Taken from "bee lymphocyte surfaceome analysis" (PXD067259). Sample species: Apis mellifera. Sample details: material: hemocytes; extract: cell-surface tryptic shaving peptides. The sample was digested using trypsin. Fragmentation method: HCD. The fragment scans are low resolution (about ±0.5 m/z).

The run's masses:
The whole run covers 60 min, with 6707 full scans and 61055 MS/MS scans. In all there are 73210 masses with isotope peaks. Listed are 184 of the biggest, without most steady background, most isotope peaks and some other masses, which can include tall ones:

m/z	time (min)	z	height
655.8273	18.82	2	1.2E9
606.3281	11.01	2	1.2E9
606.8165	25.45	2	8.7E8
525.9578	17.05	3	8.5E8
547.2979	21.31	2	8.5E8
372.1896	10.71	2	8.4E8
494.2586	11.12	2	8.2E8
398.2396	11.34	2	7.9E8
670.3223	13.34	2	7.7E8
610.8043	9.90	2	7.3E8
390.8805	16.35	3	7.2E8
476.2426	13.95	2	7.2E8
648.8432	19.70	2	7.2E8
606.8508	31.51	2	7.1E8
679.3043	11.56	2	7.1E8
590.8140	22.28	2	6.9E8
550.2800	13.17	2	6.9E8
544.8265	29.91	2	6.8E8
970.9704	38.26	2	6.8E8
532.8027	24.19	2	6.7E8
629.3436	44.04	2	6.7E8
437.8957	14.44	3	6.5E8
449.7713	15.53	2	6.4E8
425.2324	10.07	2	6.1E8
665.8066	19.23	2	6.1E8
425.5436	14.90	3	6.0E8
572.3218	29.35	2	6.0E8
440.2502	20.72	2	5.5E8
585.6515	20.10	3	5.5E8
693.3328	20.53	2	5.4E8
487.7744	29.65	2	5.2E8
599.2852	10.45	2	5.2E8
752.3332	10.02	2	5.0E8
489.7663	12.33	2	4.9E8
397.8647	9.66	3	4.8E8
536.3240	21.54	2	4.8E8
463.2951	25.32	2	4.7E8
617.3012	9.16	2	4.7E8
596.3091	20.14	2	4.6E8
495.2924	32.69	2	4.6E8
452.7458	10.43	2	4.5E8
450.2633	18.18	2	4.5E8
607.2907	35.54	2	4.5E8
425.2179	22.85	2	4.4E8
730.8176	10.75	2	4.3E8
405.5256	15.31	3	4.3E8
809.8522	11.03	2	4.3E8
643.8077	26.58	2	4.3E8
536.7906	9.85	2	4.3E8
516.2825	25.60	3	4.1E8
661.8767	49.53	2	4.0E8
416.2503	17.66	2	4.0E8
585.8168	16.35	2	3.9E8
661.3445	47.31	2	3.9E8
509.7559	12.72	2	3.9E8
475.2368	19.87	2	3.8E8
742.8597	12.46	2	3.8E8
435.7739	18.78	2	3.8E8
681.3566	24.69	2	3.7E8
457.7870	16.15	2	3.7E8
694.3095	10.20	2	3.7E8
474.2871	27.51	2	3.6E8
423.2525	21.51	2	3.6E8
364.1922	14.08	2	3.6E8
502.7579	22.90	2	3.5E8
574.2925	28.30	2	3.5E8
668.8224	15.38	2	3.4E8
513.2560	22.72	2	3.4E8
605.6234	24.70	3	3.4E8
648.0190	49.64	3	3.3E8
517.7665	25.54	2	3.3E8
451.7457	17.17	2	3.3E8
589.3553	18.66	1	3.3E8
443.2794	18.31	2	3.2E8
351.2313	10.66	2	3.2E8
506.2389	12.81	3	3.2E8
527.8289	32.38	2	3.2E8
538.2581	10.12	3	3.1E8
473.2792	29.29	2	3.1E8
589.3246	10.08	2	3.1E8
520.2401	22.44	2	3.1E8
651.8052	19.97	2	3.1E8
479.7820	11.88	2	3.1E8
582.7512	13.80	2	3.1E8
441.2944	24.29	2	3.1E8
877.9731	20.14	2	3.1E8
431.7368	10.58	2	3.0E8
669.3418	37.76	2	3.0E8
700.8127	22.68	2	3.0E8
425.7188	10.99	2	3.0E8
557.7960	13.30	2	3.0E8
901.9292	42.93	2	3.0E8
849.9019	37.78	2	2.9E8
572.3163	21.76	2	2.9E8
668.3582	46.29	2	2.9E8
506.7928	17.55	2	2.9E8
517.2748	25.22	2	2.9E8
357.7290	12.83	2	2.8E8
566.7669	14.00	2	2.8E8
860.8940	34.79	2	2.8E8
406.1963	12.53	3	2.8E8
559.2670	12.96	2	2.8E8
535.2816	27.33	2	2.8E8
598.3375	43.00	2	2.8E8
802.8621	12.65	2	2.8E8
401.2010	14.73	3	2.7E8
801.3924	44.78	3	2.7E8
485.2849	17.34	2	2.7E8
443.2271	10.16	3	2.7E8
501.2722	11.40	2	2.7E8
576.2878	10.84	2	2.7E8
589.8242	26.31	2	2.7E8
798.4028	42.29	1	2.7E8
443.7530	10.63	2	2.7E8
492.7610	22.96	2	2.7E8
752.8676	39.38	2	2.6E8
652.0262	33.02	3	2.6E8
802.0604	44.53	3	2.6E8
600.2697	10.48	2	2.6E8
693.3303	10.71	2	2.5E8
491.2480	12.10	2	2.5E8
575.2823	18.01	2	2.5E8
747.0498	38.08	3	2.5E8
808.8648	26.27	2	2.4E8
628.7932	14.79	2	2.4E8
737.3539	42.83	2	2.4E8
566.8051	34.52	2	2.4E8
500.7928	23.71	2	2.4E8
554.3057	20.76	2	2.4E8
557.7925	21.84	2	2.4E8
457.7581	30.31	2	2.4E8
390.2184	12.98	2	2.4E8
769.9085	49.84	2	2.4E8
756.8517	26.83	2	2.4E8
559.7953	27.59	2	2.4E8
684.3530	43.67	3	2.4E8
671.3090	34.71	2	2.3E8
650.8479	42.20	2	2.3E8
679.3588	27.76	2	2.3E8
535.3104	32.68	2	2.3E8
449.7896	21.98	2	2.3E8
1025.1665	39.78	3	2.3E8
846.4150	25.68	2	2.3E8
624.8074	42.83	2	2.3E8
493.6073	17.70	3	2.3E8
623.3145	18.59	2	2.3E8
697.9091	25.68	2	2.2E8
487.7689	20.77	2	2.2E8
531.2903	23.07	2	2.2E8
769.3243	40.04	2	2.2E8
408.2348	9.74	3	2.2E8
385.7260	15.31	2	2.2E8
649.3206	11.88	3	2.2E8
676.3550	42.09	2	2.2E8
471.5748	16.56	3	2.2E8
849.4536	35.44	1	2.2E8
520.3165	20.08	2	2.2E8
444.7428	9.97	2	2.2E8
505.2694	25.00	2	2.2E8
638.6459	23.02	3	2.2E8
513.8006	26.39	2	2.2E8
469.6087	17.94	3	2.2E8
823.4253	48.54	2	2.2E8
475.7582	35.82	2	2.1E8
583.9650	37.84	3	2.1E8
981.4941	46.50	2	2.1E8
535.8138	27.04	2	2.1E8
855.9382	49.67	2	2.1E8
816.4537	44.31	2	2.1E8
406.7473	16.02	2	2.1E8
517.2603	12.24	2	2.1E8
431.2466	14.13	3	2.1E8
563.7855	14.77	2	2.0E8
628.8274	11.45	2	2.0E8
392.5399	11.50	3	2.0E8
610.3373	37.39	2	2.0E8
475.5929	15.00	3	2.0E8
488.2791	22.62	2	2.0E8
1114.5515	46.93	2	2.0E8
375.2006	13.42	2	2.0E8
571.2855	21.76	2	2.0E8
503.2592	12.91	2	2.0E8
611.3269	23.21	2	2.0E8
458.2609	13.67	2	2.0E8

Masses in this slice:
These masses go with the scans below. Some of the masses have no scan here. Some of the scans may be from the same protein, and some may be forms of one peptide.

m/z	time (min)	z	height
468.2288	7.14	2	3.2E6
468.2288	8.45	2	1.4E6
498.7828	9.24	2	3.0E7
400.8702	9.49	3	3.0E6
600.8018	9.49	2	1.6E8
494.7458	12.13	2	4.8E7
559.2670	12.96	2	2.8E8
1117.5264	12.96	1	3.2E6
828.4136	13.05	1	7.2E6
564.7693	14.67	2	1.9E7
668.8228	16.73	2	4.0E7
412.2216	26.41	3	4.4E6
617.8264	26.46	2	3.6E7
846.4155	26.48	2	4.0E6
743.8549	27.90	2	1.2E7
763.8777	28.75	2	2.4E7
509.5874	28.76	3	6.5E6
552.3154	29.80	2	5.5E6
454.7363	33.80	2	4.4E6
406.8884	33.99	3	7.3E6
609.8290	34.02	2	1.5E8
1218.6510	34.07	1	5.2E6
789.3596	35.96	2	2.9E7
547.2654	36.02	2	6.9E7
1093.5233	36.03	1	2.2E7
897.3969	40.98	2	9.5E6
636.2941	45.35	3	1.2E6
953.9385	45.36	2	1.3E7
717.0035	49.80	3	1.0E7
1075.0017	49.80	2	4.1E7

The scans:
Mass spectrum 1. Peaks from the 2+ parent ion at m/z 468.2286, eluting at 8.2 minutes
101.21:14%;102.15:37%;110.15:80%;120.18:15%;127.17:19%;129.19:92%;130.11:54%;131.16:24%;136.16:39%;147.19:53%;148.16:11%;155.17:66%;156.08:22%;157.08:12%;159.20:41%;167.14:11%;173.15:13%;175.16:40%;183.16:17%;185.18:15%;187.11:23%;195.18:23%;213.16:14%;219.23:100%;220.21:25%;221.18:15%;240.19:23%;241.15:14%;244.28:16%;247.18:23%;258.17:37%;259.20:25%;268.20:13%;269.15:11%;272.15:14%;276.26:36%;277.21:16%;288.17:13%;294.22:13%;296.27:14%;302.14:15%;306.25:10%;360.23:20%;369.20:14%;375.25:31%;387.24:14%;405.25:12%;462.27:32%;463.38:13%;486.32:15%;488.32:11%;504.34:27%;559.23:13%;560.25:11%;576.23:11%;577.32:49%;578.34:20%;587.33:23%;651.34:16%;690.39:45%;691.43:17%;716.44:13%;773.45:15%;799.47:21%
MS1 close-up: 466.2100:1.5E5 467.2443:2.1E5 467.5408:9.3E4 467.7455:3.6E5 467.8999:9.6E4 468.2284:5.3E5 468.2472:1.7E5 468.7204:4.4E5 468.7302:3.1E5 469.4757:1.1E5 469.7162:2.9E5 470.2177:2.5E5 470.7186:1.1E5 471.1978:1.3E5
Identified fragments:
m/z 219.23: a(2)
m/z 129.19: y(1)-H2O
m/z 147.19: y(1)
m/z 276.26: y(2)
m/z 462.27: y(4)
m/z 247.18: b(2)
m/z 360.23: b(3)
m/z 120.18: a(1)
m/z 387.24: y(3)-H2O
m/z 463.38: y(4) iso1
m/z 405.25: y(3)
m/z 576.23: y(5)
Leading candidate: M[Oxidation]VINGEEK
Match confidence: 0.99

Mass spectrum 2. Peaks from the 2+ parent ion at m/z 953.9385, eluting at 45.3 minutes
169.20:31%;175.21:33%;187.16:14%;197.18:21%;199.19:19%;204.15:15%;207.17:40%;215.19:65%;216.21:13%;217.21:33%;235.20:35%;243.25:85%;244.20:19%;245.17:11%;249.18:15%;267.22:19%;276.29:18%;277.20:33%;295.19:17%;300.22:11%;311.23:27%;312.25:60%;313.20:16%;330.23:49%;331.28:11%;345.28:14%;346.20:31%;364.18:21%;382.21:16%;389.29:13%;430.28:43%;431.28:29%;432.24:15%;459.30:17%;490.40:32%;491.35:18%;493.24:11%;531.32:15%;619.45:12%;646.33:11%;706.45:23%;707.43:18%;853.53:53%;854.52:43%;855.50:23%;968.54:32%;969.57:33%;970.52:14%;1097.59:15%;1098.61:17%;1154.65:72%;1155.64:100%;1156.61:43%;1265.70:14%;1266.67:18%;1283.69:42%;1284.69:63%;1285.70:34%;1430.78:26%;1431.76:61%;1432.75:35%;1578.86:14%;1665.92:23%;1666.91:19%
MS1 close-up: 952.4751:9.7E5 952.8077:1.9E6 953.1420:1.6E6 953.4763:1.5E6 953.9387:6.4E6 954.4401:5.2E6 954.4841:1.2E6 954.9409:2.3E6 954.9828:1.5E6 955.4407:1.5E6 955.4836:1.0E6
Identified fragments:
m/z 243.25: b(2)
m/z 1154.65: y(10)
m/z 215.19: a(2)
m/z 312.25: b(3)-H2O
m/z 853.53: y(7)
m/z 330.23: b(3)
m/z 1283.69: y(11)
m/z 175.21: y(1)
m/z 490.40: y(4)
m/z 968.54: y(8)
m/z 1430.78: y(12)
m/z 706.45: y(6)
m/z 1266.67: y(11)-NH3
m/z 276.29: y(2)
m/z 459.30: b(4)-H2O
m/z 1097.59: y(9)
m/z 1265.70: y(11)-H2O
m/z 389.29: y(3)
m/z 619.45: y(5)
Leading candidate: IESFFEGEDFSETLTR
Match confidence: 0.99

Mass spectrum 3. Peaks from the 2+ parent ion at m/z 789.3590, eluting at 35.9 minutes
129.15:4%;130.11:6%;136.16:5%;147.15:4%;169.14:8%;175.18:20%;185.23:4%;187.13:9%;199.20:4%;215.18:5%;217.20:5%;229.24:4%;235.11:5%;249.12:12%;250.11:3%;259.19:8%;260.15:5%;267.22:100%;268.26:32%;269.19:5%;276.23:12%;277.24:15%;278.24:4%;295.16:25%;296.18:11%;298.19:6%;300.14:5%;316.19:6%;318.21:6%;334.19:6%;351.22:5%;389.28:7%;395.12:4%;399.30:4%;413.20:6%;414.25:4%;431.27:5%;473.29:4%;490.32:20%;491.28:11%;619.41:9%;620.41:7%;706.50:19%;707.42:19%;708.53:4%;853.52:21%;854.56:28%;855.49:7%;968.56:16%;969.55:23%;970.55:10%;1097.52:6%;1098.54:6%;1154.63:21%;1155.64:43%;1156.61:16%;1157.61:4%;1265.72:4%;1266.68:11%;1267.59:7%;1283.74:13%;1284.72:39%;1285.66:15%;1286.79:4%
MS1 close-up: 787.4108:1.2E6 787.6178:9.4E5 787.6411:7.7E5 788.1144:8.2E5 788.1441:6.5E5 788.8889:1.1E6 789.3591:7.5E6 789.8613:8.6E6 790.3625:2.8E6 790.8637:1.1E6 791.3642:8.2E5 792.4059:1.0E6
Against scan 2, the neutral mass is about 329.16 Da lighter. Shared peaks include scan 2's y(4), y(5), y(6), y(7), y(8), y(9), y(10) and y(11).
Identified fragments:
m/z 267.22: a(2)
m/z 1284.72: b(11)-H2O
m/z 295.16: b(2)
m/z 1154.63: y(10)
m/z 853.52: y(7)
m/z 175.18: y(1)
m/z 490.32: y(4)
m/z 706.50: y(6)
m/z 968.56: y(8)
m/z 277.24: b(2)-H2O
m/z 1285.66: b(11)-H2O iso1
m/z 1283.74: y(11)
m/z 276.23: y(2)
m/z 1266.68: y(11)-NH3
m/z 619.41: y(5)
m/z 259.19: y(2)-NH3
m/z 1267.59: y(11)-NH3 iso1
m/z 389.28: y(3)
m/z 1097.52: y(9)
m/z 1265.72: y(11)-H2O
m/z 473.29: y(4)-NH3
Leading candidate: FFEGEDFSETLTR
Match confidence: 0.99

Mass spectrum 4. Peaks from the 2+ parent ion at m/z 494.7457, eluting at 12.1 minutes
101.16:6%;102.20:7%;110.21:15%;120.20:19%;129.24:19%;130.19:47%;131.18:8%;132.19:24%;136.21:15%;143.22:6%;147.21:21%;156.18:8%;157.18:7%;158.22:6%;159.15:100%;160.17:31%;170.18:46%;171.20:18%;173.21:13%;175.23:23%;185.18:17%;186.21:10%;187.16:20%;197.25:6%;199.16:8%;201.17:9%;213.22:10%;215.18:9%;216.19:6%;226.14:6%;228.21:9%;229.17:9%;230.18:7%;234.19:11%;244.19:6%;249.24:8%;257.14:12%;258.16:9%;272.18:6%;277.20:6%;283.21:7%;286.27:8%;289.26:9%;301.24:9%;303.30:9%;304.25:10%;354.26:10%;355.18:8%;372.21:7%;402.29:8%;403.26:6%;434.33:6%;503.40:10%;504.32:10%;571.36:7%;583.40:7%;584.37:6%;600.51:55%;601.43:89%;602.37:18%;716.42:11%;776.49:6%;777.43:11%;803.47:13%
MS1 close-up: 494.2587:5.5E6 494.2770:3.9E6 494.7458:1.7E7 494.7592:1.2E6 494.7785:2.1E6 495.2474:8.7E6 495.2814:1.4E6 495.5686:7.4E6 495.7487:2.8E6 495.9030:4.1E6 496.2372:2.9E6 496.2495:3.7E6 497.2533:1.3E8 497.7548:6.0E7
Identified fragments:
m/z 600.51: y(5)
m/z 175.23: y(1)
m/z 503.40: y(4)
m/z 303.30: y(2)
m/z 402.29: y(3)
m/z 583.40: y(5)-NH3
Leading candidate: WSDPTVQR
Match confidence: 0.99

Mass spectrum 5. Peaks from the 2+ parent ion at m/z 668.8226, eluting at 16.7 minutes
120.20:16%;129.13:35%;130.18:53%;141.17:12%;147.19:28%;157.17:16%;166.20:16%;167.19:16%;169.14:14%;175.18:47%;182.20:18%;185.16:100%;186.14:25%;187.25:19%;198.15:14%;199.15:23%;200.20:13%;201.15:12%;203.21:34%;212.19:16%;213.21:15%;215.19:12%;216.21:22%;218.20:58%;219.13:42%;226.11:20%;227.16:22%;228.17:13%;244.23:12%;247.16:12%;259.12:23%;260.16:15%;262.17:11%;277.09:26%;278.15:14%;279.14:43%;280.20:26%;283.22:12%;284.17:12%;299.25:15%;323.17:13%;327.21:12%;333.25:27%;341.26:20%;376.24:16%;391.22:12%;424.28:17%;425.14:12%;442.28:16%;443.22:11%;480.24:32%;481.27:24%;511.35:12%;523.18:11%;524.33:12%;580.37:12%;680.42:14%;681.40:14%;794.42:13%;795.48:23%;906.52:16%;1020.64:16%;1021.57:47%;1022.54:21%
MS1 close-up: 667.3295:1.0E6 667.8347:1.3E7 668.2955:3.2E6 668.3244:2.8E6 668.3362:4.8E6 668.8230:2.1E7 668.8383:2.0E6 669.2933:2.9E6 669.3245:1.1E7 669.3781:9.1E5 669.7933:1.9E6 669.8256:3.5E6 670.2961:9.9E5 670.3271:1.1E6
Identified fragments:
m/z 185.16: b(2)-H2O
m/z 218.20: y(2)
m/z 130.18: y(1)-NH3
m/z 175.18: a(2)
m/z 129.13: y(1)-H2O
m/z 203.21: b(2)
m/z 480.24: y(4)
m/z 147.19: y(1)
m/z 333.25: y(3)
m/z 120.20: F immonium
m/z 1020.64: y(9)
m/z 906.52: y(8)-NH3
m/z 299.25: b(3)-H2O
m/z 680.42: y(6)
m/z 794.42: y(7)
Leading candidate: TTNPENTVFDAK
Match confidence: 0.99

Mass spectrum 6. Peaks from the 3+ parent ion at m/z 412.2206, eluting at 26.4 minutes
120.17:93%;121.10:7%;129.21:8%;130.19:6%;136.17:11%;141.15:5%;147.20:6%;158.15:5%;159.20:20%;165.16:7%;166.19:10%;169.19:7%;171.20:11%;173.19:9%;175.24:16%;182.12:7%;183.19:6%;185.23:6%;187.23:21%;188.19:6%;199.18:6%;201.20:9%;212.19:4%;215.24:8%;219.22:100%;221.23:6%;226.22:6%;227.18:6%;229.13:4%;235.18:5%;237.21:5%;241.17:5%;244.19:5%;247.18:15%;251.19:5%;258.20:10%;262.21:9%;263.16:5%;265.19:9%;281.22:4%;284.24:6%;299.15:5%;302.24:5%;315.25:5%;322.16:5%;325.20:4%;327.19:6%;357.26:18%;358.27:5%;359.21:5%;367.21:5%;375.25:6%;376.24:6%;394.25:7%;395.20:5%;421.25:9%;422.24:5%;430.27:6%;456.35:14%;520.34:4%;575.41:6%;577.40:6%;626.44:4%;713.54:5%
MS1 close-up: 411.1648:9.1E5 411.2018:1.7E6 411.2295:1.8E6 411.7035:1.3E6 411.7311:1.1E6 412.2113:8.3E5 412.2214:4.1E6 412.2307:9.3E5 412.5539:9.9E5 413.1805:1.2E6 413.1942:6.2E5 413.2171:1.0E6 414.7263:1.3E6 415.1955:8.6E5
Identified fragments:
m/z 187.23: b(2)
m/z 159.20: a(2)
m/z 175.24: y(1)
m/z 421.25: y(3)
m/z 173.19: b(4)++
m/z 322.16: y(2)
m/z 244.19: b(3)
m/z 520.34: y(4)
Leading candidate: DAGTISGLVVM[Oxidation]R
Match confidence: 0.90

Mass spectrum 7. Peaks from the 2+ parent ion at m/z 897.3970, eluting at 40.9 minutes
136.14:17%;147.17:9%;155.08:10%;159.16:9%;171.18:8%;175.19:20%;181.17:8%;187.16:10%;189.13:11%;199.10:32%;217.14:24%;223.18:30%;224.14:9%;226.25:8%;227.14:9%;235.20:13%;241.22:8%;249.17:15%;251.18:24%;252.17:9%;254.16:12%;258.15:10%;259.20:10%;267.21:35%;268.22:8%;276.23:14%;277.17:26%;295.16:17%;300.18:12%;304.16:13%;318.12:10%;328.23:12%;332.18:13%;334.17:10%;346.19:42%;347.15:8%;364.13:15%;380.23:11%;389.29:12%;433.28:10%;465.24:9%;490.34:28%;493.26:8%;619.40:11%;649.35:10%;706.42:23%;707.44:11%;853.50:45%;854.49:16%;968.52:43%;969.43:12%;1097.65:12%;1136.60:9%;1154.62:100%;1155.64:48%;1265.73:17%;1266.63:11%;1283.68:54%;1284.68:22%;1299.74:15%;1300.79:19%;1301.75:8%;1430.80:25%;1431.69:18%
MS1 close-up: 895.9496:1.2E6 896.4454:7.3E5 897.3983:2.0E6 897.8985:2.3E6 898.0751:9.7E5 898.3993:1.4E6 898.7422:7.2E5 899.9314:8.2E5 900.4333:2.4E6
Against scan 2, the neutral mass is about 113.08 Da lighter. The peaks in common include that scan's y(5), y(6), y(7), y(8), y(9), y(10), y(11) and y(12). Moved by the same mass: that scan's b(3) to 217.14 (b(2) here).
Identified fragments:
m/z 1154.62: y(10)
m/z 1283.68: y(11)
m/z 1155.64: y(10) iso1
m/z 853.50: y(7)
m/z 968.52: y(8)
m/z 346.19: b(3)-H2O
m/z 199.10: b(2)-H2O
m/z 490.34: y(4)
m/z 1430.80: y(12)
m/z 217.14: b(2)
m/z 706.42: y(6)
m/z 1284.68: y(11) iso1
m/z 175.19: y(1)
m/z 1431.69: y(12) iso1
m/z 854.49: y(7) iso1
m/z 364.13: b(3)
m/z 276.23: y(2)
m/z 969.43: y(8) iso1
m/z 1097.65: y(9)
m/z 389.29: y(3)
m/z 707.44: y(6) iso1
m/z 189.13: a(2)
m/z 619.40: y(5)
m/z 258.15: y(2)-H2O
m/z 1136.60: y(10)-H2O
m/z 493.26: b(4)-H2O
Leading candidate: ESFFEGEDFSETLTR
Match confidence: 0.99

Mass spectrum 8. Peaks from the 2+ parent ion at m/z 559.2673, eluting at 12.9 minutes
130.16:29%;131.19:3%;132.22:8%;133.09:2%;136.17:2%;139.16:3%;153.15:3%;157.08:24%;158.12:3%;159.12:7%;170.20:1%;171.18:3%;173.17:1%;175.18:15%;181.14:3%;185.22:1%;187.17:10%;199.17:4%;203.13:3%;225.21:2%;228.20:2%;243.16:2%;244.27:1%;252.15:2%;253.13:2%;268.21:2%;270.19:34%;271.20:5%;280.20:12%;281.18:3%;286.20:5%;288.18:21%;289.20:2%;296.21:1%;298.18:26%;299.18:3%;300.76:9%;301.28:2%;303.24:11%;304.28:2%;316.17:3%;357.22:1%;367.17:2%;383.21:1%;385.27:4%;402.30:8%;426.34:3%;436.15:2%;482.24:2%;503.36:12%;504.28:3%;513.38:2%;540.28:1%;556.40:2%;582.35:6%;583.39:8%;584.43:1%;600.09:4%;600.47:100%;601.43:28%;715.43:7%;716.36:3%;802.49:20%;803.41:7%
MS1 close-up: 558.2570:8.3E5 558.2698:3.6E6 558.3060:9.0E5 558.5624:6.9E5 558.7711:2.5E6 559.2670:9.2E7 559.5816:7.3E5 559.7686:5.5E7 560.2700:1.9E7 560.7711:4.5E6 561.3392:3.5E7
Compared with scan 4, the neutral mass is about 129.04 Da heavier. The peaks in common include that scan's y(1), y(2), y(3), y(4) and y(5).
Identified fragments:
m/z 600.47: y(5)
m/z 601.43: y(5) iso1
m/z 298.18: b(2)-H2O
m/z 157.08: y(1)-H2O
m/z 288.18: a(2)
m/z 802.49: y(7)
m/z 175.18: y(1)
m/z 503.36: y(4)
m/z 303.24: y(2)
m/z 300.76: y(5)++
m/z 583.39: y(5)-NH3
m/z 402.30: y(3)
m/z 159.12: W immonium
m/z 715.43: y(6)
m/z 803.41: y(7) iso1
m/z 582.35: y(5)-H2O
m/z 286.20: y(2)-NH3
m/z 716.36: b(6)
m/z 316.17: b(2)
m/z 504.28: y(4) iso1
m/z 584.43: y(5)-NH3 iso1
Leading candidate: EWSDPTVQR
Match confidence: 0.99

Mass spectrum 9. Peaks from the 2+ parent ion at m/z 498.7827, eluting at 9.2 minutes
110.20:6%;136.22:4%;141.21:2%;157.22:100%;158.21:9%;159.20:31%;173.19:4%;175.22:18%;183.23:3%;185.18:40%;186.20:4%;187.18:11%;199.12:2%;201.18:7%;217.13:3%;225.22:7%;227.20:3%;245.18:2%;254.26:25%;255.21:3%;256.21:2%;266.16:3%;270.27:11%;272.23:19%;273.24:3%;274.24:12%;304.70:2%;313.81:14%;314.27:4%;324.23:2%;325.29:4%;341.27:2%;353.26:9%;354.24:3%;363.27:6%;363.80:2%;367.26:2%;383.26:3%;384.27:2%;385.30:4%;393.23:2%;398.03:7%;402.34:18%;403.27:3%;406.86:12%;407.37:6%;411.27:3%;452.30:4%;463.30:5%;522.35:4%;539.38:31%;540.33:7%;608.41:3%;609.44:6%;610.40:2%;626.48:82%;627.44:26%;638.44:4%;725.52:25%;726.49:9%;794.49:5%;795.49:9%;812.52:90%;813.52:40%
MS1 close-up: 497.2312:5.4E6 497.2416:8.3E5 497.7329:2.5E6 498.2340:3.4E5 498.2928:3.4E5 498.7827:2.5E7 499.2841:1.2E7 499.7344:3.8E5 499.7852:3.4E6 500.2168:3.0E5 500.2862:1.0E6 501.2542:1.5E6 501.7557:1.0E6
Identified fragments:
m/z 157.22: a(2)
m/z 812.52: y(7)
m/z 626.48: y(5)
m/z 813.52: y(7) iso1
m/z 185.18: b(2)
m/z 539.38: y(4)
m/z 627.44: y(5) iso1
m/z 254.26: b(3)-H2O
m/z 725.52: y(6)
m/z 272.23: b(3)
m/z 175.22: y(1)
m/z 402.34: y(3)
m/z 313.81: y(5)++
m/z 274.24: y(2)
m/z 406.86: y(7)++
m/z 270.27: y(4)++
m/z 726.49: y(6) iso1
m/z 795.49: y(7)-NH3
m/z 353.26: b(4)-H2O
m/z 540.33: y(4) iso1
m/z 110.20: H immonium
m/z 609.44: y(5)-NH3
m/z 363.27: y(6)++
m/z 463.30: y(8)++
m/z 385.30: y(3)-NH3
m/z 522.35: y(4)-NH3
m/z 403.27: y(3) iso1
m/z 608.41: y(5)-H2O
m/z 354.24: b(4)-H2O iso1
m/z 610.40: y(5)-NH3 iso1
Leading candidate: ALSVSHQVR
Match confidence: 0.99

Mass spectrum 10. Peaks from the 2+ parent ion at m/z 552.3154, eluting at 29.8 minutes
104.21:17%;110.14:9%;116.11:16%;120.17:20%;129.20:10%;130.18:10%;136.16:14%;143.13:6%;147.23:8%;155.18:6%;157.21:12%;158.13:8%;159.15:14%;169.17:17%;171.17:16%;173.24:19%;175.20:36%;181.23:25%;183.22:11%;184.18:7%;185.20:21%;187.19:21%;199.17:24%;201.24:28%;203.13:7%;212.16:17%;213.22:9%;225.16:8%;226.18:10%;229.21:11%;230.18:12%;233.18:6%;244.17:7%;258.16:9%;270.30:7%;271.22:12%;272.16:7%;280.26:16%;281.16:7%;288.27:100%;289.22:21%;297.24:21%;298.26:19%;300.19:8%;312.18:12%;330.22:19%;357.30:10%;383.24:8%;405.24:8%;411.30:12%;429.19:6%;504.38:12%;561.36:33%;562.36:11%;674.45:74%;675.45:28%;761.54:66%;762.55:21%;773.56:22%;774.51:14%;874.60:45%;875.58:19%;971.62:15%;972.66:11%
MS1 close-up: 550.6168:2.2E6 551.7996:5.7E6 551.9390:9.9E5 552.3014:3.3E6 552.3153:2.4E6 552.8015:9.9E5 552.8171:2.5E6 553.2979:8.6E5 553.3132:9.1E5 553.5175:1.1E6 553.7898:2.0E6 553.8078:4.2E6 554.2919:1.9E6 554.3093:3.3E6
Identified fragments:
m/z 288.27: y(2)-H2O
m/z 674.45: y(6)
m/z 761.54: y(7)
m/z 874.60: y(8)
m/z 175.20: y(1)
m/z 675.45: y(6) iso1
m/z 762.55: y(7) iso1
m/z 875.58: y(8) iso1
m/z 104.21: M immonium
m/z 212.16: b(3)-H2O
m/z 504.38: y(4)
m/z 230.18: b(3)
m/z 157.21: y(1)-H2O
m/z 129.20: b(2)
m/z 405.24: y(3)
Leading candidate: AGTISGLVVMR
Match confidence: 0.99

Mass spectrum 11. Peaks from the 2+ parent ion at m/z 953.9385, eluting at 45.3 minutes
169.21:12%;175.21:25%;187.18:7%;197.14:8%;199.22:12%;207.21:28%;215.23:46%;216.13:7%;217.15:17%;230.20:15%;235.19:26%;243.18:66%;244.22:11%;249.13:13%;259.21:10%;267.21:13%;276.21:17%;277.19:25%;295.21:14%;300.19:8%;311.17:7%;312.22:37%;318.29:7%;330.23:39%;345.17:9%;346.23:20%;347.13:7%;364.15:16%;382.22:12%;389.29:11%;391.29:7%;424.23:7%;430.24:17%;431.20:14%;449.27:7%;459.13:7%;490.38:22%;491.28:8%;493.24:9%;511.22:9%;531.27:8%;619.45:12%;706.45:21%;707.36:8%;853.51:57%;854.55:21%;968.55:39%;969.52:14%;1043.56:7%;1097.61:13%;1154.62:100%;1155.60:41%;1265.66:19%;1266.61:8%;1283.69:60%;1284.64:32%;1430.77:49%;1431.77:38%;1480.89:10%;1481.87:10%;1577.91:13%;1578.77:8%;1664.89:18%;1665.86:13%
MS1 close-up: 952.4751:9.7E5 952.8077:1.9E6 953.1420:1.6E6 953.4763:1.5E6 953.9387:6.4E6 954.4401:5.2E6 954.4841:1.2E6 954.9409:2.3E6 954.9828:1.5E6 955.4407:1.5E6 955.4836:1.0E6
Same precursor as scan 2 and at about the same time. Recurring here: scan 2's y(5), y(6), y(7), y(8), y(9), y(10), y(11) and y(12).
Identified fragments:
m/z 1154.62: y(10)
m/z 243.18: b(2)
m/z 1283.69: y(11)
m/z 853.51: y(7)
m/z 1430.77: y(12)
m/z 215.23: a(2)
m/z 1155.60: y(10) iso1
m/z 968.55: y(8)
m/z 330.23: b(3)
m/z 1431.77: y(12) iso1
m/z 312.22: b(3)-H2O
m/z 1284.64: y(11) iso1
m/z 175.21: y(1)
m/z 490.38: y(4)
m/z 706.45: y(6)
m/z 854.55: y(7) iso1
m/z 1265.66: y(11)-H2O
m/z 1664.89: y(14)
m/z 276.21: y(2)
m/z 969.52: y(8) iso1
m/z 1577.91: y(13)
m/z 1665.86: y(14) iso1
m/z 1097.61: y(9)
m/z 619.45: y(5)
m/z 389.29: y(3)
m/z 259.21: y(2)-NH3
m/z 491.28: y(4) iso1
m/z 707.36: y(6) iso1
m/z 1578.77: y(13) iso1
m/z 449.27: a(4)
Leading candidate: IESFFEGEDFSETLTR
Match confidence: 0.99

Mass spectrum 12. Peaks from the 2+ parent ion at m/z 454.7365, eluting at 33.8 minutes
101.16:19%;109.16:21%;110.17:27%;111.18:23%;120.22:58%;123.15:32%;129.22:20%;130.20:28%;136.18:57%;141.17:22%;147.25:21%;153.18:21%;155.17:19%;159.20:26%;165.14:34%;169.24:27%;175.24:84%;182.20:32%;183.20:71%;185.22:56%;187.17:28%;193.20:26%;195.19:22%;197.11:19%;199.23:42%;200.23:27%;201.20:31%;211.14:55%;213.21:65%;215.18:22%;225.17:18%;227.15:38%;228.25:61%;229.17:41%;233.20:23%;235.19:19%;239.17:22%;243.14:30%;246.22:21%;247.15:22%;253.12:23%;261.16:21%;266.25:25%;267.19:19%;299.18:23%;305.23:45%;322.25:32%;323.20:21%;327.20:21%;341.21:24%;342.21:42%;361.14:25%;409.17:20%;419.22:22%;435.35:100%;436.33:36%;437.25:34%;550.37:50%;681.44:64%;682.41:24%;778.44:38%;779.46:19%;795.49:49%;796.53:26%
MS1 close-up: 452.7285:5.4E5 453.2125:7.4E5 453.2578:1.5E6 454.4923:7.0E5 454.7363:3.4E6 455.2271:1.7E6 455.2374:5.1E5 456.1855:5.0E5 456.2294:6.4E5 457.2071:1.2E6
Identified fragments:
m/z 435.35: y(3)
m/z 175.24: y(1)
m/z 681.44: y(5)
m/z 228.25: b(2)
m/z 120.22: F immonium
m/z 550.37: y(4)
m/z 795.49: y(6)
m/z 342.21: b(3)-NH3
m/z 436.33: y(3) iso1
m/z 322.25: y(2)
m/z 796.53: y(6) iso1
m/z 682.41: y(5) iso1
m/z 341.21: b(3)-H2O
Leading candidate: LNMDLFR
Match confidence: 0.99

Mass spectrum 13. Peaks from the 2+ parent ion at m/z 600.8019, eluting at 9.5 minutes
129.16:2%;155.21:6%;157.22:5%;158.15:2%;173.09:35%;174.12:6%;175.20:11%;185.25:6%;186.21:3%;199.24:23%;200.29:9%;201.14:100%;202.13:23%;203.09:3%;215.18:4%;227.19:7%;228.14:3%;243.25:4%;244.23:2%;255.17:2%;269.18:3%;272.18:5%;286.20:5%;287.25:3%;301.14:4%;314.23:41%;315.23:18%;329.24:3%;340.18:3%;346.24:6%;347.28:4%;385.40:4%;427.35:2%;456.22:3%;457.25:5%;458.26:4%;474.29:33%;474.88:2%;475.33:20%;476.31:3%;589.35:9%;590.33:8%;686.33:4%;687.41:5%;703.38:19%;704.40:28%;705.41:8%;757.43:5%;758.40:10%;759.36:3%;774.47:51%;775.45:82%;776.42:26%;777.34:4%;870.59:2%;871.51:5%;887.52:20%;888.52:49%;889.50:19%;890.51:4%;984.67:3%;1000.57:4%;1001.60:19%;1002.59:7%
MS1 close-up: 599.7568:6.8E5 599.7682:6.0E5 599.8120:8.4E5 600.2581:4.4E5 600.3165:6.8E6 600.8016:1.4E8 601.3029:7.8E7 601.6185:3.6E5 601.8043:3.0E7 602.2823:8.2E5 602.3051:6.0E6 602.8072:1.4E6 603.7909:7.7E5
Identified fragments:
m/z 201.14: b(2)
m/z 774.47: y(7)
m/z 314.23: b(3)
m/z 173.09: a(2)
m/z 474.29: y(4)
m/z 887.52: y(8)
m/z 703.38: y(6)
m/z 175.20: y(1)
m/z 589.35: y(5)
m/z 346.24: y(3)
m/z 757.43: y(7)-NH3
m/z 286.20: a(3)
m/z 157.22: y(1)-H2O
m/z 457.25: y(4)-NH3
m/z 272.18: y(2)-NH3
m/z 1000.57: y(9)
m/z 686.33: y(6)-NH3
m/z 456.22: y(4)-H2O
m/z 329.24: y(3)-NH3
m/z 427.35: b(4)
Leading candidate: AEIIANDQGNR
Match confidence: 0.99

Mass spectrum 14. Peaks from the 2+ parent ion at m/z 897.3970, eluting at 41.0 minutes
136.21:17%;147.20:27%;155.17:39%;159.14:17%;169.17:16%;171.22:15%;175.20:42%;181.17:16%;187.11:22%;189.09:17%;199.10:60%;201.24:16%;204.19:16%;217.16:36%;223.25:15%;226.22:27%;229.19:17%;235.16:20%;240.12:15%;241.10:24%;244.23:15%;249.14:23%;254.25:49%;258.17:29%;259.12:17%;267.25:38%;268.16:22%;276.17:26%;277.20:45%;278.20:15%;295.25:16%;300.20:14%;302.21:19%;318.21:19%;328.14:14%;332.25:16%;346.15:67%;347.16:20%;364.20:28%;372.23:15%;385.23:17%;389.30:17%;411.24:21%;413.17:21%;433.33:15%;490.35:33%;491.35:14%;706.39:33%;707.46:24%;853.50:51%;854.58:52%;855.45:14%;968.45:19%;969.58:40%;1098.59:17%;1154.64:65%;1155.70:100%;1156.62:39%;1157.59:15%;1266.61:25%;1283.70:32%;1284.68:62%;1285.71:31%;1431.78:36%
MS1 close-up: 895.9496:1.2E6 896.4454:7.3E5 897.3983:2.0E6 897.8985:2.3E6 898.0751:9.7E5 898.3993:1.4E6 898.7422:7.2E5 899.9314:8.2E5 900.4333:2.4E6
Same precursor as scan 7 and at about the same time. Recurring here: that scan's y(2), y(3), y(4), y(6), y(7), y(8), y(10) and y(11).
Identified fragments:
m/z 346.15: b(3)-H2O
m/z 1154.64: y(10)
m/z 199.10: b(2)-H2O
m/z 853.50: y(7)
m/z 175.20: y(1)
m/z 217.16: b(2)
m/z 490.35: y(4)
m/z 706.39: y(6)
m/z 1283.70: y(11)
m/z 258.17: y(2)-H2O
m/z 364.20: b(3)
m/z 276.17: y(2)
m/z 1266.61: y(11)-NH3
m/z 968.45: y(8)
m/z 189.09: a(2)
m/z 389.30: y(3)
m/z 372.23: y(3)-NH3
m/z 491.35: y(4) iso1
Leading candidate: ESFFEGEDFSETLTR
Match confidence: 0.99

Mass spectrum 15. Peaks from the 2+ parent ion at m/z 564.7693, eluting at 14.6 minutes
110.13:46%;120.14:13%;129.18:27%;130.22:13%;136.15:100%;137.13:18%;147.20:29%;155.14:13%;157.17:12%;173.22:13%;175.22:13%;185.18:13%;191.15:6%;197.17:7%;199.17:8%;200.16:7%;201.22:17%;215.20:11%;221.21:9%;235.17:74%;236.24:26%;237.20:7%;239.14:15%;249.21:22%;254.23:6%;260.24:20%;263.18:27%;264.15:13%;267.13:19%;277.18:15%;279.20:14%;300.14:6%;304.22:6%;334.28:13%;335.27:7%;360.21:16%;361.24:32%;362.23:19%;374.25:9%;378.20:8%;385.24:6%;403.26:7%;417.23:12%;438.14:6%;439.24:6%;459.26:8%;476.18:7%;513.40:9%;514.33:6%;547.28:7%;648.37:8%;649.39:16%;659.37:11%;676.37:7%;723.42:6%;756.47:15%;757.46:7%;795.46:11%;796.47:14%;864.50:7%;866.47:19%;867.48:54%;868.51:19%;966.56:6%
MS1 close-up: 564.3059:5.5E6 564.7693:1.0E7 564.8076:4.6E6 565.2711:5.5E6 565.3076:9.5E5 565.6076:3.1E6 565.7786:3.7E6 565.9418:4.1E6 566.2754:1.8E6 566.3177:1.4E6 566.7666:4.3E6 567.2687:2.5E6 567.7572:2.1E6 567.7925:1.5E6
Identified fragments:
m/z 235.17: a(2)
m/z 361.24: y(3)
m/z 263.18: b(2)
m/z 866.47: y(8)
m/z 120.14: F immonium
m/z 175.22: y(1)
m/z 334.28: b(3)
m/z 157.17: y(1)-H2O
m/z 795.46: y(7)
m/z 459.26: y(4)-NH3
m/z 648.37: y(6)
m/z 547.28: y(5)
m/z 476.18: y(4)
m/z 304.22: y(2)
Leading candidate: YVAFTADGER
Match confidence: 0.99

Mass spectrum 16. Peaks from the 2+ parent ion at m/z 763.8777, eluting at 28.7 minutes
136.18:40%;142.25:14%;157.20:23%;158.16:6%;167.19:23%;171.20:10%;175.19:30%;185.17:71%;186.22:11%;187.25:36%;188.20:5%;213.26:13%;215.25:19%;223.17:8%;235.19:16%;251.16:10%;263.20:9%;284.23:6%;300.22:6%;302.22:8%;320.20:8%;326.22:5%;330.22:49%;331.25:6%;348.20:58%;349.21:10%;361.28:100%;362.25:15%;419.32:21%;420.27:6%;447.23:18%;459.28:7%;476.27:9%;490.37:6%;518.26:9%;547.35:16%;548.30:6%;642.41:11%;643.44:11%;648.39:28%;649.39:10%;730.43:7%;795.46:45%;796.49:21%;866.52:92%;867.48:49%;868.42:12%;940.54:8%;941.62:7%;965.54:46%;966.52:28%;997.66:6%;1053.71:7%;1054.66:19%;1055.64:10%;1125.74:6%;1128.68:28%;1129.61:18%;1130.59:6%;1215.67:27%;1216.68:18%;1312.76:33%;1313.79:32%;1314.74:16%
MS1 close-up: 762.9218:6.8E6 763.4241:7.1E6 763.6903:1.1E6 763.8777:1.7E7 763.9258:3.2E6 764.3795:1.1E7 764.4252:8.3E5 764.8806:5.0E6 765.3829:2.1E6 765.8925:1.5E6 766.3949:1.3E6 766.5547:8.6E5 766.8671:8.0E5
Compared with scan 15, the neutral mass is about 398.22 Da heavier. The peaks in common include scan 15's y(1), y(3), y(4), y(5), y(6), y(7) and y(8).
Identified fragments:
m/z 361.28: y(3)
m/z 866.52: y(8)
m/z 867.48: y(8) iso1
m/z 965.54: y(9)
m/z 795.46: y(7)
m/z 136.18: Y immonium
m/z 187.25: a(2)
m/z 1312.76: y(12)
m/z 1313.79: y(12) iso1
m/z 175.19: y(1)
m/z 1128.68: y(10)
m/z 648.39: y(6)
m/z 966.52: y(9) iso1
m/z 1215.67: y(11)
m/z 157.20: y(1)-H2O
m/z 796.49: y(7) iso1
m/z 215.25: b(2)
m/z 1129.61: y(10) iso1
m/z 1216.68: y(11) iso1
m/z 547.35: y(5)
m/z 362.25: y(3) iso1
m/z 643.44: b(6)-H2O
m/z 649.39: y(6) iso1
m/z 476.27: y(4)
m/z 459.28: y(4)-NH3
m/z 548.30: y(5) iso1
m/z 284.23: a(3)
Leading candidate: ITPSYVAFTADGER
Match confidence: 0.99

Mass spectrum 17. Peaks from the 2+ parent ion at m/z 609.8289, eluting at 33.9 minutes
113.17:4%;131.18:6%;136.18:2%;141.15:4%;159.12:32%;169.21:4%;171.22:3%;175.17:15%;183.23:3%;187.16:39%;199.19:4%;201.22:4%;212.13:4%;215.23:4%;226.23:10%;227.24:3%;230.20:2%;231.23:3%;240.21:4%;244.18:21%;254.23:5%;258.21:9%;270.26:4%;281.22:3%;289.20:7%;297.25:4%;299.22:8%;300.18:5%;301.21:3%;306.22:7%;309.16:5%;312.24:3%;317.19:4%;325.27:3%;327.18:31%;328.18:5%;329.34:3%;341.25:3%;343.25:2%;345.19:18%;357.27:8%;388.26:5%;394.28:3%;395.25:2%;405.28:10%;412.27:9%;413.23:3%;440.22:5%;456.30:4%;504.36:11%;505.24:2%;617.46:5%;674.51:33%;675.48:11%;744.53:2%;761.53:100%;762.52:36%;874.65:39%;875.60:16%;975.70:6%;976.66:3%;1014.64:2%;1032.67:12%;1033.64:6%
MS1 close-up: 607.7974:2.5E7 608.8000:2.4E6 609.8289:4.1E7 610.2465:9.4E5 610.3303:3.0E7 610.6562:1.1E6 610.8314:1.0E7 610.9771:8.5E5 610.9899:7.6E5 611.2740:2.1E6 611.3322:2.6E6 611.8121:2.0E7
Relative to scan 6, this peptide measures about 16.00 Da lighter. Recurring here: scan 6's b(2), b(3) and y(1). Shifted by that mass: scan 6's y(2) to 306.22, y(3) to 405.28, y(4) to 504.36.
Identified fragments:
m/z 761.53: y(7)
m/z 187.16: b(2)
m/z 874.65: y(8)
m/z 762.52: y(7) iso1
m/z 674.51: y(6)
m/z 159.12: a(2)
m/z 327.18: b(4)-H2O
m/z 244.18: b(3)
m/z 345.19: b(4)
m/z 875.60: y(8) iso1
m/z 175.17: y(1)
m/z 1032.67: y(10)
m/z 675.48: y(6) iso1
m/z 504.36: y(4)
m/z 226.23: b(3)-H2O
m/z 405.28: y(3)
m/z 306.22: y(2)
m/z 289.20: y(2)-NH3
m/z 1033.64: y(10) iso1
m/z 975.70: y(9)
m/z 440.22: b(5)-H2O
m/z 617.46: y(5)
m/z 388.26: y(3)-NH3
m/z 317.19: a(4)
m/z 169.21: b(2)-H2O
m/z 976.66: y(9) iso1
m/z 505.24: y(4) iso1
m/z 1014.64: y(10)-H2O
m/z 744.53: y(7)-NH3
Leading candidate: DAGTISGLVVMR
Match confidence: 0.99

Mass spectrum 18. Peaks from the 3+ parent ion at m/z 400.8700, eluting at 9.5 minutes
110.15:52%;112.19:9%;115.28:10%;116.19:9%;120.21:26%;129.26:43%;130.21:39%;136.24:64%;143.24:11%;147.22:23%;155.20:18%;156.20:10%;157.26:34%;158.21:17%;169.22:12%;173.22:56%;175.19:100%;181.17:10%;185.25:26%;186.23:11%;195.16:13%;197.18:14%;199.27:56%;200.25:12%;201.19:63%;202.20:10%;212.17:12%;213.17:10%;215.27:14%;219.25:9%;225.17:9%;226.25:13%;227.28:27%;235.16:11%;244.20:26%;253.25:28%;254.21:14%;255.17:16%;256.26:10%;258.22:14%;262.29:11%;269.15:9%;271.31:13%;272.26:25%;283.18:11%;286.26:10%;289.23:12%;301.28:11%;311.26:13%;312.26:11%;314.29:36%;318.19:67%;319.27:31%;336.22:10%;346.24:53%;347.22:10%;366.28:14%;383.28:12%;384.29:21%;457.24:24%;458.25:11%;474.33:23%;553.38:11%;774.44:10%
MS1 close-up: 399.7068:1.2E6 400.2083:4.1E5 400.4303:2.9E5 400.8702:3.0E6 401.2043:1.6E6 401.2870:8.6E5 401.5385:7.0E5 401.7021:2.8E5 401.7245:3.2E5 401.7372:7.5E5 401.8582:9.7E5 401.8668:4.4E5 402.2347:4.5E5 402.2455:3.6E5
The same neutral mass as scan 13, at another charge and at about the same time. The peaks in common include scan 13's b(2), b(3), y(1), y(3), y(4) and y(7).
Identified fragments:
m/z 175.19: y(1)
m/z 201.19: b(2)
m/z 173.22: a(2)
m/z 346.24: y(3)
m/z 314.29: b(3)
m/z 157.26: y(1)-H2O
m/z 272.26: y(2)-NH3
m/z 474.33: y(4)
m/z 289.23: y(2)
m/z 774.44: y(7)
Leading candidate: AEIIANDQGNR
Match confidence: 0.98

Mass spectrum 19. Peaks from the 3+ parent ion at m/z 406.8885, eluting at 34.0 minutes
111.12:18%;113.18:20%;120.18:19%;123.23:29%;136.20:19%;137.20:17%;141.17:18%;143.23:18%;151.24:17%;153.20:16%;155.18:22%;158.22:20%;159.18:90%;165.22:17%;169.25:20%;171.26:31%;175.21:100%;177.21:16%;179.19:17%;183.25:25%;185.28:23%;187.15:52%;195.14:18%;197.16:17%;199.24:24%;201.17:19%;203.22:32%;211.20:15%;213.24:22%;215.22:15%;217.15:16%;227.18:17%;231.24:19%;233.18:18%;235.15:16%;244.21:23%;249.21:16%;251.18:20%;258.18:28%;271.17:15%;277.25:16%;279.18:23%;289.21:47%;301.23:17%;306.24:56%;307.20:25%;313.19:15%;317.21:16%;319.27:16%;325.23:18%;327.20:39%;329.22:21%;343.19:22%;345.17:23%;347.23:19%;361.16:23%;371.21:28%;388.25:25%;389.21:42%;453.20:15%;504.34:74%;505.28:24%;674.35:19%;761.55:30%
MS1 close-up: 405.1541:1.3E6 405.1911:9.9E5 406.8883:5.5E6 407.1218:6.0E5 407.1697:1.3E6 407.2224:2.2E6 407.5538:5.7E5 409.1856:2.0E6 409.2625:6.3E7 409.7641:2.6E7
The same neutral mass as scan 17, in a different charge state and at about the same time. The peaks in common include scan 17's b(2), b(3), b(4), y(1), y(2), y(4) and y(7).
Identified fragments:
m/z 175.21: y(1)
m/z 159.18: a(2)
m/z 504.34: y(4)
m/z 306.24: y(2)
m/z 187.15: b(2)
m/z 289.21: y(2)-NH3
m/z 327.20: b(4)-H2O
m/z 203.22: y(3)++
m/z 761.55: y(7)
m/z 388.25: y(3)-NH3
m/z 505.28: y(4) iso1
m/z 244.21: b(3)
m/z 345.17: b(4)
m/z 317.21: a(4)
Leading candidate: DAGTISGLVVMR
Match confidence: 0.99

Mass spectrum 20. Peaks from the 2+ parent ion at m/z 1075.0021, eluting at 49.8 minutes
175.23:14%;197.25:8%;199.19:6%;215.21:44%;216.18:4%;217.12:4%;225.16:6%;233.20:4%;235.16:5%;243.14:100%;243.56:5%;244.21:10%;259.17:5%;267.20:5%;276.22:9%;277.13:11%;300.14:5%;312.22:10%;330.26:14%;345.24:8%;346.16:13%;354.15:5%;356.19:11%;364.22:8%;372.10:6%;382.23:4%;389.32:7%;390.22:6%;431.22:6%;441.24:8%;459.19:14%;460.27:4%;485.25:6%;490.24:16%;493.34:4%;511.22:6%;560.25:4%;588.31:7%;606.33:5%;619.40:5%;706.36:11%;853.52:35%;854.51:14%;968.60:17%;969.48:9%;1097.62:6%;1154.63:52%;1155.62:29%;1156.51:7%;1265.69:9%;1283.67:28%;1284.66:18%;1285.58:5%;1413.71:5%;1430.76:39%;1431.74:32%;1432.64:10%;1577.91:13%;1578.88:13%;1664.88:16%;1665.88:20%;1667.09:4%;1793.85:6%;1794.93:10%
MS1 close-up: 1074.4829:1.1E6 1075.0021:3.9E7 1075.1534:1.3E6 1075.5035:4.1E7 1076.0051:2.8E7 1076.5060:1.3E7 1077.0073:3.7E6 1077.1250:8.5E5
Compared with scan 2, the neutral mass is about 242.13 Da heavier. Shared peaks include scan 2's y(5), y(6), y(7), y(8), y(9), y(10), y(11) and y(12).
Identified fragments:
m/z 243.14: b(2)
m/z 1154.63: y(10)
m/z 215.21: a(2)
m/z 1430.76: y(12)
m/z 853.52: y(7)
m/z 1431.74: y(12) iso1
m/z 1155.62: y(10) iso1
m/z 1283.67: y(11)
m/z 1284.66: y(11) iso1
m/z 968.60: y(8)
m/z 490.24: y(4)
m/z 1664.88: y(14)
m/z 854.51: y(7) iso1
m/z 175.23: y(1)
m/z 1577.91: y(13)
m/z 1578.88: y(13) iso1
m/z 706.36: y(6)
m/z 356.19: b(3)
m/z 276.22: y(2)
m/z 969.48: y(8) iso1
m/z 1265.69: y(11)-H2O
m/z 389.32: y(3)
m/z 1793.85: y(15)
m/z 225.16: b(2)-H2O
m/z 1097.62: y(9)
m/z 485.25: b(4)
m/z 1413.71: y(12)-NH3
m/z 259.17: y(2)-NH3
m/z 619.40: y(5)
Leading candidate: IEIESFFEGEDFSETLTR
Match confidence: 0.99

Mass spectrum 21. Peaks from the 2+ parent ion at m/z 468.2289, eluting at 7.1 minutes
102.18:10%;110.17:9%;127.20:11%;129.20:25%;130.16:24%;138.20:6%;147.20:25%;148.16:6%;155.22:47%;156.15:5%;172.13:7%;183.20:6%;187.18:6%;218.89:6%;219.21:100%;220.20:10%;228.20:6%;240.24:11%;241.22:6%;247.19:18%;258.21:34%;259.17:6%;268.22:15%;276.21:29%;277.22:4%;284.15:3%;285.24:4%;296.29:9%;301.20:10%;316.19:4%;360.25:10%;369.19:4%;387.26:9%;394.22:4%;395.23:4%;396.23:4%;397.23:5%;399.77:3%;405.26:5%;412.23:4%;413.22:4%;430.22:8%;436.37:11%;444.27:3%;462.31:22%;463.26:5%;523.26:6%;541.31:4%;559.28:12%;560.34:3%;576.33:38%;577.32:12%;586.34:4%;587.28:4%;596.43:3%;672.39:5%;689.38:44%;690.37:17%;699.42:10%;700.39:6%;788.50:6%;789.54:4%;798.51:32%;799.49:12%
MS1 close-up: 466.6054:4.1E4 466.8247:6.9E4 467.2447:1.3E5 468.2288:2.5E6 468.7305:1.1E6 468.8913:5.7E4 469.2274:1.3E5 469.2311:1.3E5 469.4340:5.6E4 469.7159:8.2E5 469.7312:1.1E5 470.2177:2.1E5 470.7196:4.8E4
Same precursor as scan 1. The peaks in common include scan 1's b(2), b(3), y(1), y(2), y(3), y(4) and y(5).
Identified fragments:
m/z 219.21: a(2)
m/z 689.38: y(6)
m/z 576.33: y(5)
m/z 258.21: y(2)-H2O
m/z 276.21: y(2)
m/z 129.20: y(1)-H2O
m/z 147.20: y(1)
m/z 462.31: y(4)
m/z 247.19: b(2)
m/z 690.37: y(6) iso1
m/z 577.32: y(5) iso1
m/z 559.28: y(5)-NH3
m/z 360.25: b(3)
m/z 387.26: y(3)-H2O
m/z 788.50: y(7)
m/z 672.39: y(6)-NH3
m/z 405.26: y(3)
m/z 463.26: y(4) iso1
m/z 560.34: y(5)-NH3 iso1
m/z 444.27: y(4)-H2O
Leading candidate: M[Oxidation]VINGEEK
Match confidence: 0.99

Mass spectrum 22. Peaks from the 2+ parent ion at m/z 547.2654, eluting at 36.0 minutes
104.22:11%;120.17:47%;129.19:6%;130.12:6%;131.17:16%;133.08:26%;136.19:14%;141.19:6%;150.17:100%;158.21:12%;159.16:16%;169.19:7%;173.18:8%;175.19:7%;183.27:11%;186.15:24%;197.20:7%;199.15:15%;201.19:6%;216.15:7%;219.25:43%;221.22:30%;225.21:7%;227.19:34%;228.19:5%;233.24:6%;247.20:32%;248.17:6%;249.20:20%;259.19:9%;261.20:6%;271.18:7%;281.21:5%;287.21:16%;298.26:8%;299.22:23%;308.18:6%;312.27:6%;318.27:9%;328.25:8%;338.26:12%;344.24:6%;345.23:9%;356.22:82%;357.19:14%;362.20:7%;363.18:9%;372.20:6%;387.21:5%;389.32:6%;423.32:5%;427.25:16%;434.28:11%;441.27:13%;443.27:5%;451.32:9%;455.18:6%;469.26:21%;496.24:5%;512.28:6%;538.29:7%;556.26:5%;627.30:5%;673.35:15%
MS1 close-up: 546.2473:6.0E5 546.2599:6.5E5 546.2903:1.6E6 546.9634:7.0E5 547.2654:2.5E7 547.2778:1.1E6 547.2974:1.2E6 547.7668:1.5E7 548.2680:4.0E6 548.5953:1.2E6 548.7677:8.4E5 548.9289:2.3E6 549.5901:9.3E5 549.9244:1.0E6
Identified fragments:
m/z 150.17: y(1)
m/z 120.17: F immonium
m/z 219.25: a(2)
m/z 247.20: b(2)
m/z 221.22: y(2)
m/z 673.35: b(6)
m/z 104.22: M immonium
m/z 318.27: b(3)
m/z 308.18: y(3)
m/z 387.21: a(4)
Leading candidate: VFAPEEISAM
Match confidence: 0.99

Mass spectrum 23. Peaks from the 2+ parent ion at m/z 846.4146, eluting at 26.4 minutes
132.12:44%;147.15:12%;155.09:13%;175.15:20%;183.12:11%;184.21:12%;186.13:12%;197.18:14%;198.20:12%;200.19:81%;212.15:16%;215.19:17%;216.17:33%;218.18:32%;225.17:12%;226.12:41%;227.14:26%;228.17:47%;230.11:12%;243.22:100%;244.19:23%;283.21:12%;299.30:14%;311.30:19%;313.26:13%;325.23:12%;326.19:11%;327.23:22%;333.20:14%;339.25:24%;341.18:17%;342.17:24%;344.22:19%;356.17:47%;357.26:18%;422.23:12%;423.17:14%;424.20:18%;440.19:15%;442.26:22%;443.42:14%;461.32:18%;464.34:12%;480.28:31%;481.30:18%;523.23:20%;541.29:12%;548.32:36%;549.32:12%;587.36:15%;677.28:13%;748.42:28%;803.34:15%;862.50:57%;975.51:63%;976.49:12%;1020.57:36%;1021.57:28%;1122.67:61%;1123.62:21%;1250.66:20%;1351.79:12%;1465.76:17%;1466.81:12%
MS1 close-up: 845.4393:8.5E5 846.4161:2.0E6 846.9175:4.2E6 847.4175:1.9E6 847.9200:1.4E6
Against scan 5, the neutral mass is about 355.18 Da heavier. The peaks in common include scan 5's y(1), y(2), y(3), y(4) and y(9).
Identified fragments:
m/z 243.22: b(2)
m/z 200.19: y(2)-H2O
m/z 356.17: b(3)
m/z 226.12: b(2)-NH3
m/z 1020.57: y(9)
m/z 218.18: y(2)
m/z 480.28: y(4)
m/z 1021.57: y(9) iso1
m/z 339.25: b(3)-NH3
m/z 215.19: a(2)
m/z 440.19: b(4)-NH3
m/z 333.20: y(3)
m/z 225.17: b(2)-H2O
m/z 541.29: b(5)-NH3
m/z 147.15: y(1)
Leading candidate: NQLTTNPENTVFDAK
Match confidence: 0.99

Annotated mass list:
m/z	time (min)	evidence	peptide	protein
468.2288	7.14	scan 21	M[Oxidation]VINGEEK	Hsc70-3
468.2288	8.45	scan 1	M[Oxidation]VINGEEK	Hsc70-3
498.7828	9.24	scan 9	ALSVSHQVR	Hsc70-3
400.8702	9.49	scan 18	AEIIANDQGNR	Hsc70-3
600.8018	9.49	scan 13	AEIIANDQGNR	Hsc70-3
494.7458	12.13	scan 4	WSDPTVQR	Hsc70-3
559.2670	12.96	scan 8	EWSDPTVQR	Hsc70-3
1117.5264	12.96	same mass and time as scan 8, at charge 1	EWSDPTVQR	Hsc70-3
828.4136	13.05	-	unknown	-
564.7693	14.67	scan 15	YVAFTADGER	Hsc70-3
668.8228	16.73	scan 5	TTNPENTVFDAK	Hsc70-3
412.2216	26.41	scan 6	DAGTISGLVVM[Oxidation]R	Hsc70-3
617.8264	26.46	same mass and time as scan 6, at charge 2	DAGTISGLVVM[Oxidation]R	Hsc70-3
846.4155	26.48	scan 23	NQLTTNPENTVFDAK	Hsc70-3
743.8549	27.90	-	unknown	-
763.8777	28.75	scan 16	ITPSYVAFTADGER	Hsc70-3
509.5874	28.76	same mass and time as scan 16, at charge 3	ITPSYVAFTADGER	Hsc70-3
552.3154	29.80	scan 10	AGTISGLVVMR	Hsc70-3
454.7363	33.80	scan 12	LNMDLFR	Hsc70-3
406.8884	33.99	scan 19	DAGTISGLVVMR	Hsc70-3
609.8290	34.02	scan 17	DAGTISGLVVMR	Hsc70-3
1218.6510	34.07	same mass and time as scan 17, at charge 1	DAGTISGLVVMR	Hsc70-3
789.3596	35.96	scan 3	FFEGEDFSETLTR	Hsc70-3
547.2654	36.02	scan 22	VFAPEEISAM	Hsc70-3
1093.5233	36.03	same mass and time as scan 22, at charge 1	VFAPEEISAM	Hsc70-3
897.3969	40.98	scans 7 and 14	ESFFEGEDFSETLTR	Hsc70-3
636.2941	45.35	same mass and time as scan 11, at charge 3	IESFFEGEDFSETLTR	Hsc70-3
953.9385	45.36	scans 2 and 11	IESFFEGEDFSETLTR	Hsc70-3
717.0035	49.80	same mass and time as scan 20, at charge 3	IEIESFFEGEDFSETLTR	Hsc70-3
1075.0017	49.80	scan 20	IEIESFFEGEDFSETLTR	Hsc70-3

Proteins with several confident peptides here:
- Scans 1, 2, 3, 4, 5, 6, 7, 8, 9, 10, 11, 12, 13, 14, 15, 16, 17, 18, 19, 20, 21, 22 and 23: 17 peptides of Endoplasmic reticulum chaperone BIP (Hsc70-3, A0A7M6URI6). These scans cover residues 53-77, 85-99, 105-113, 133-150, 188-199, 300-326 and 332-338 of its 658 residues.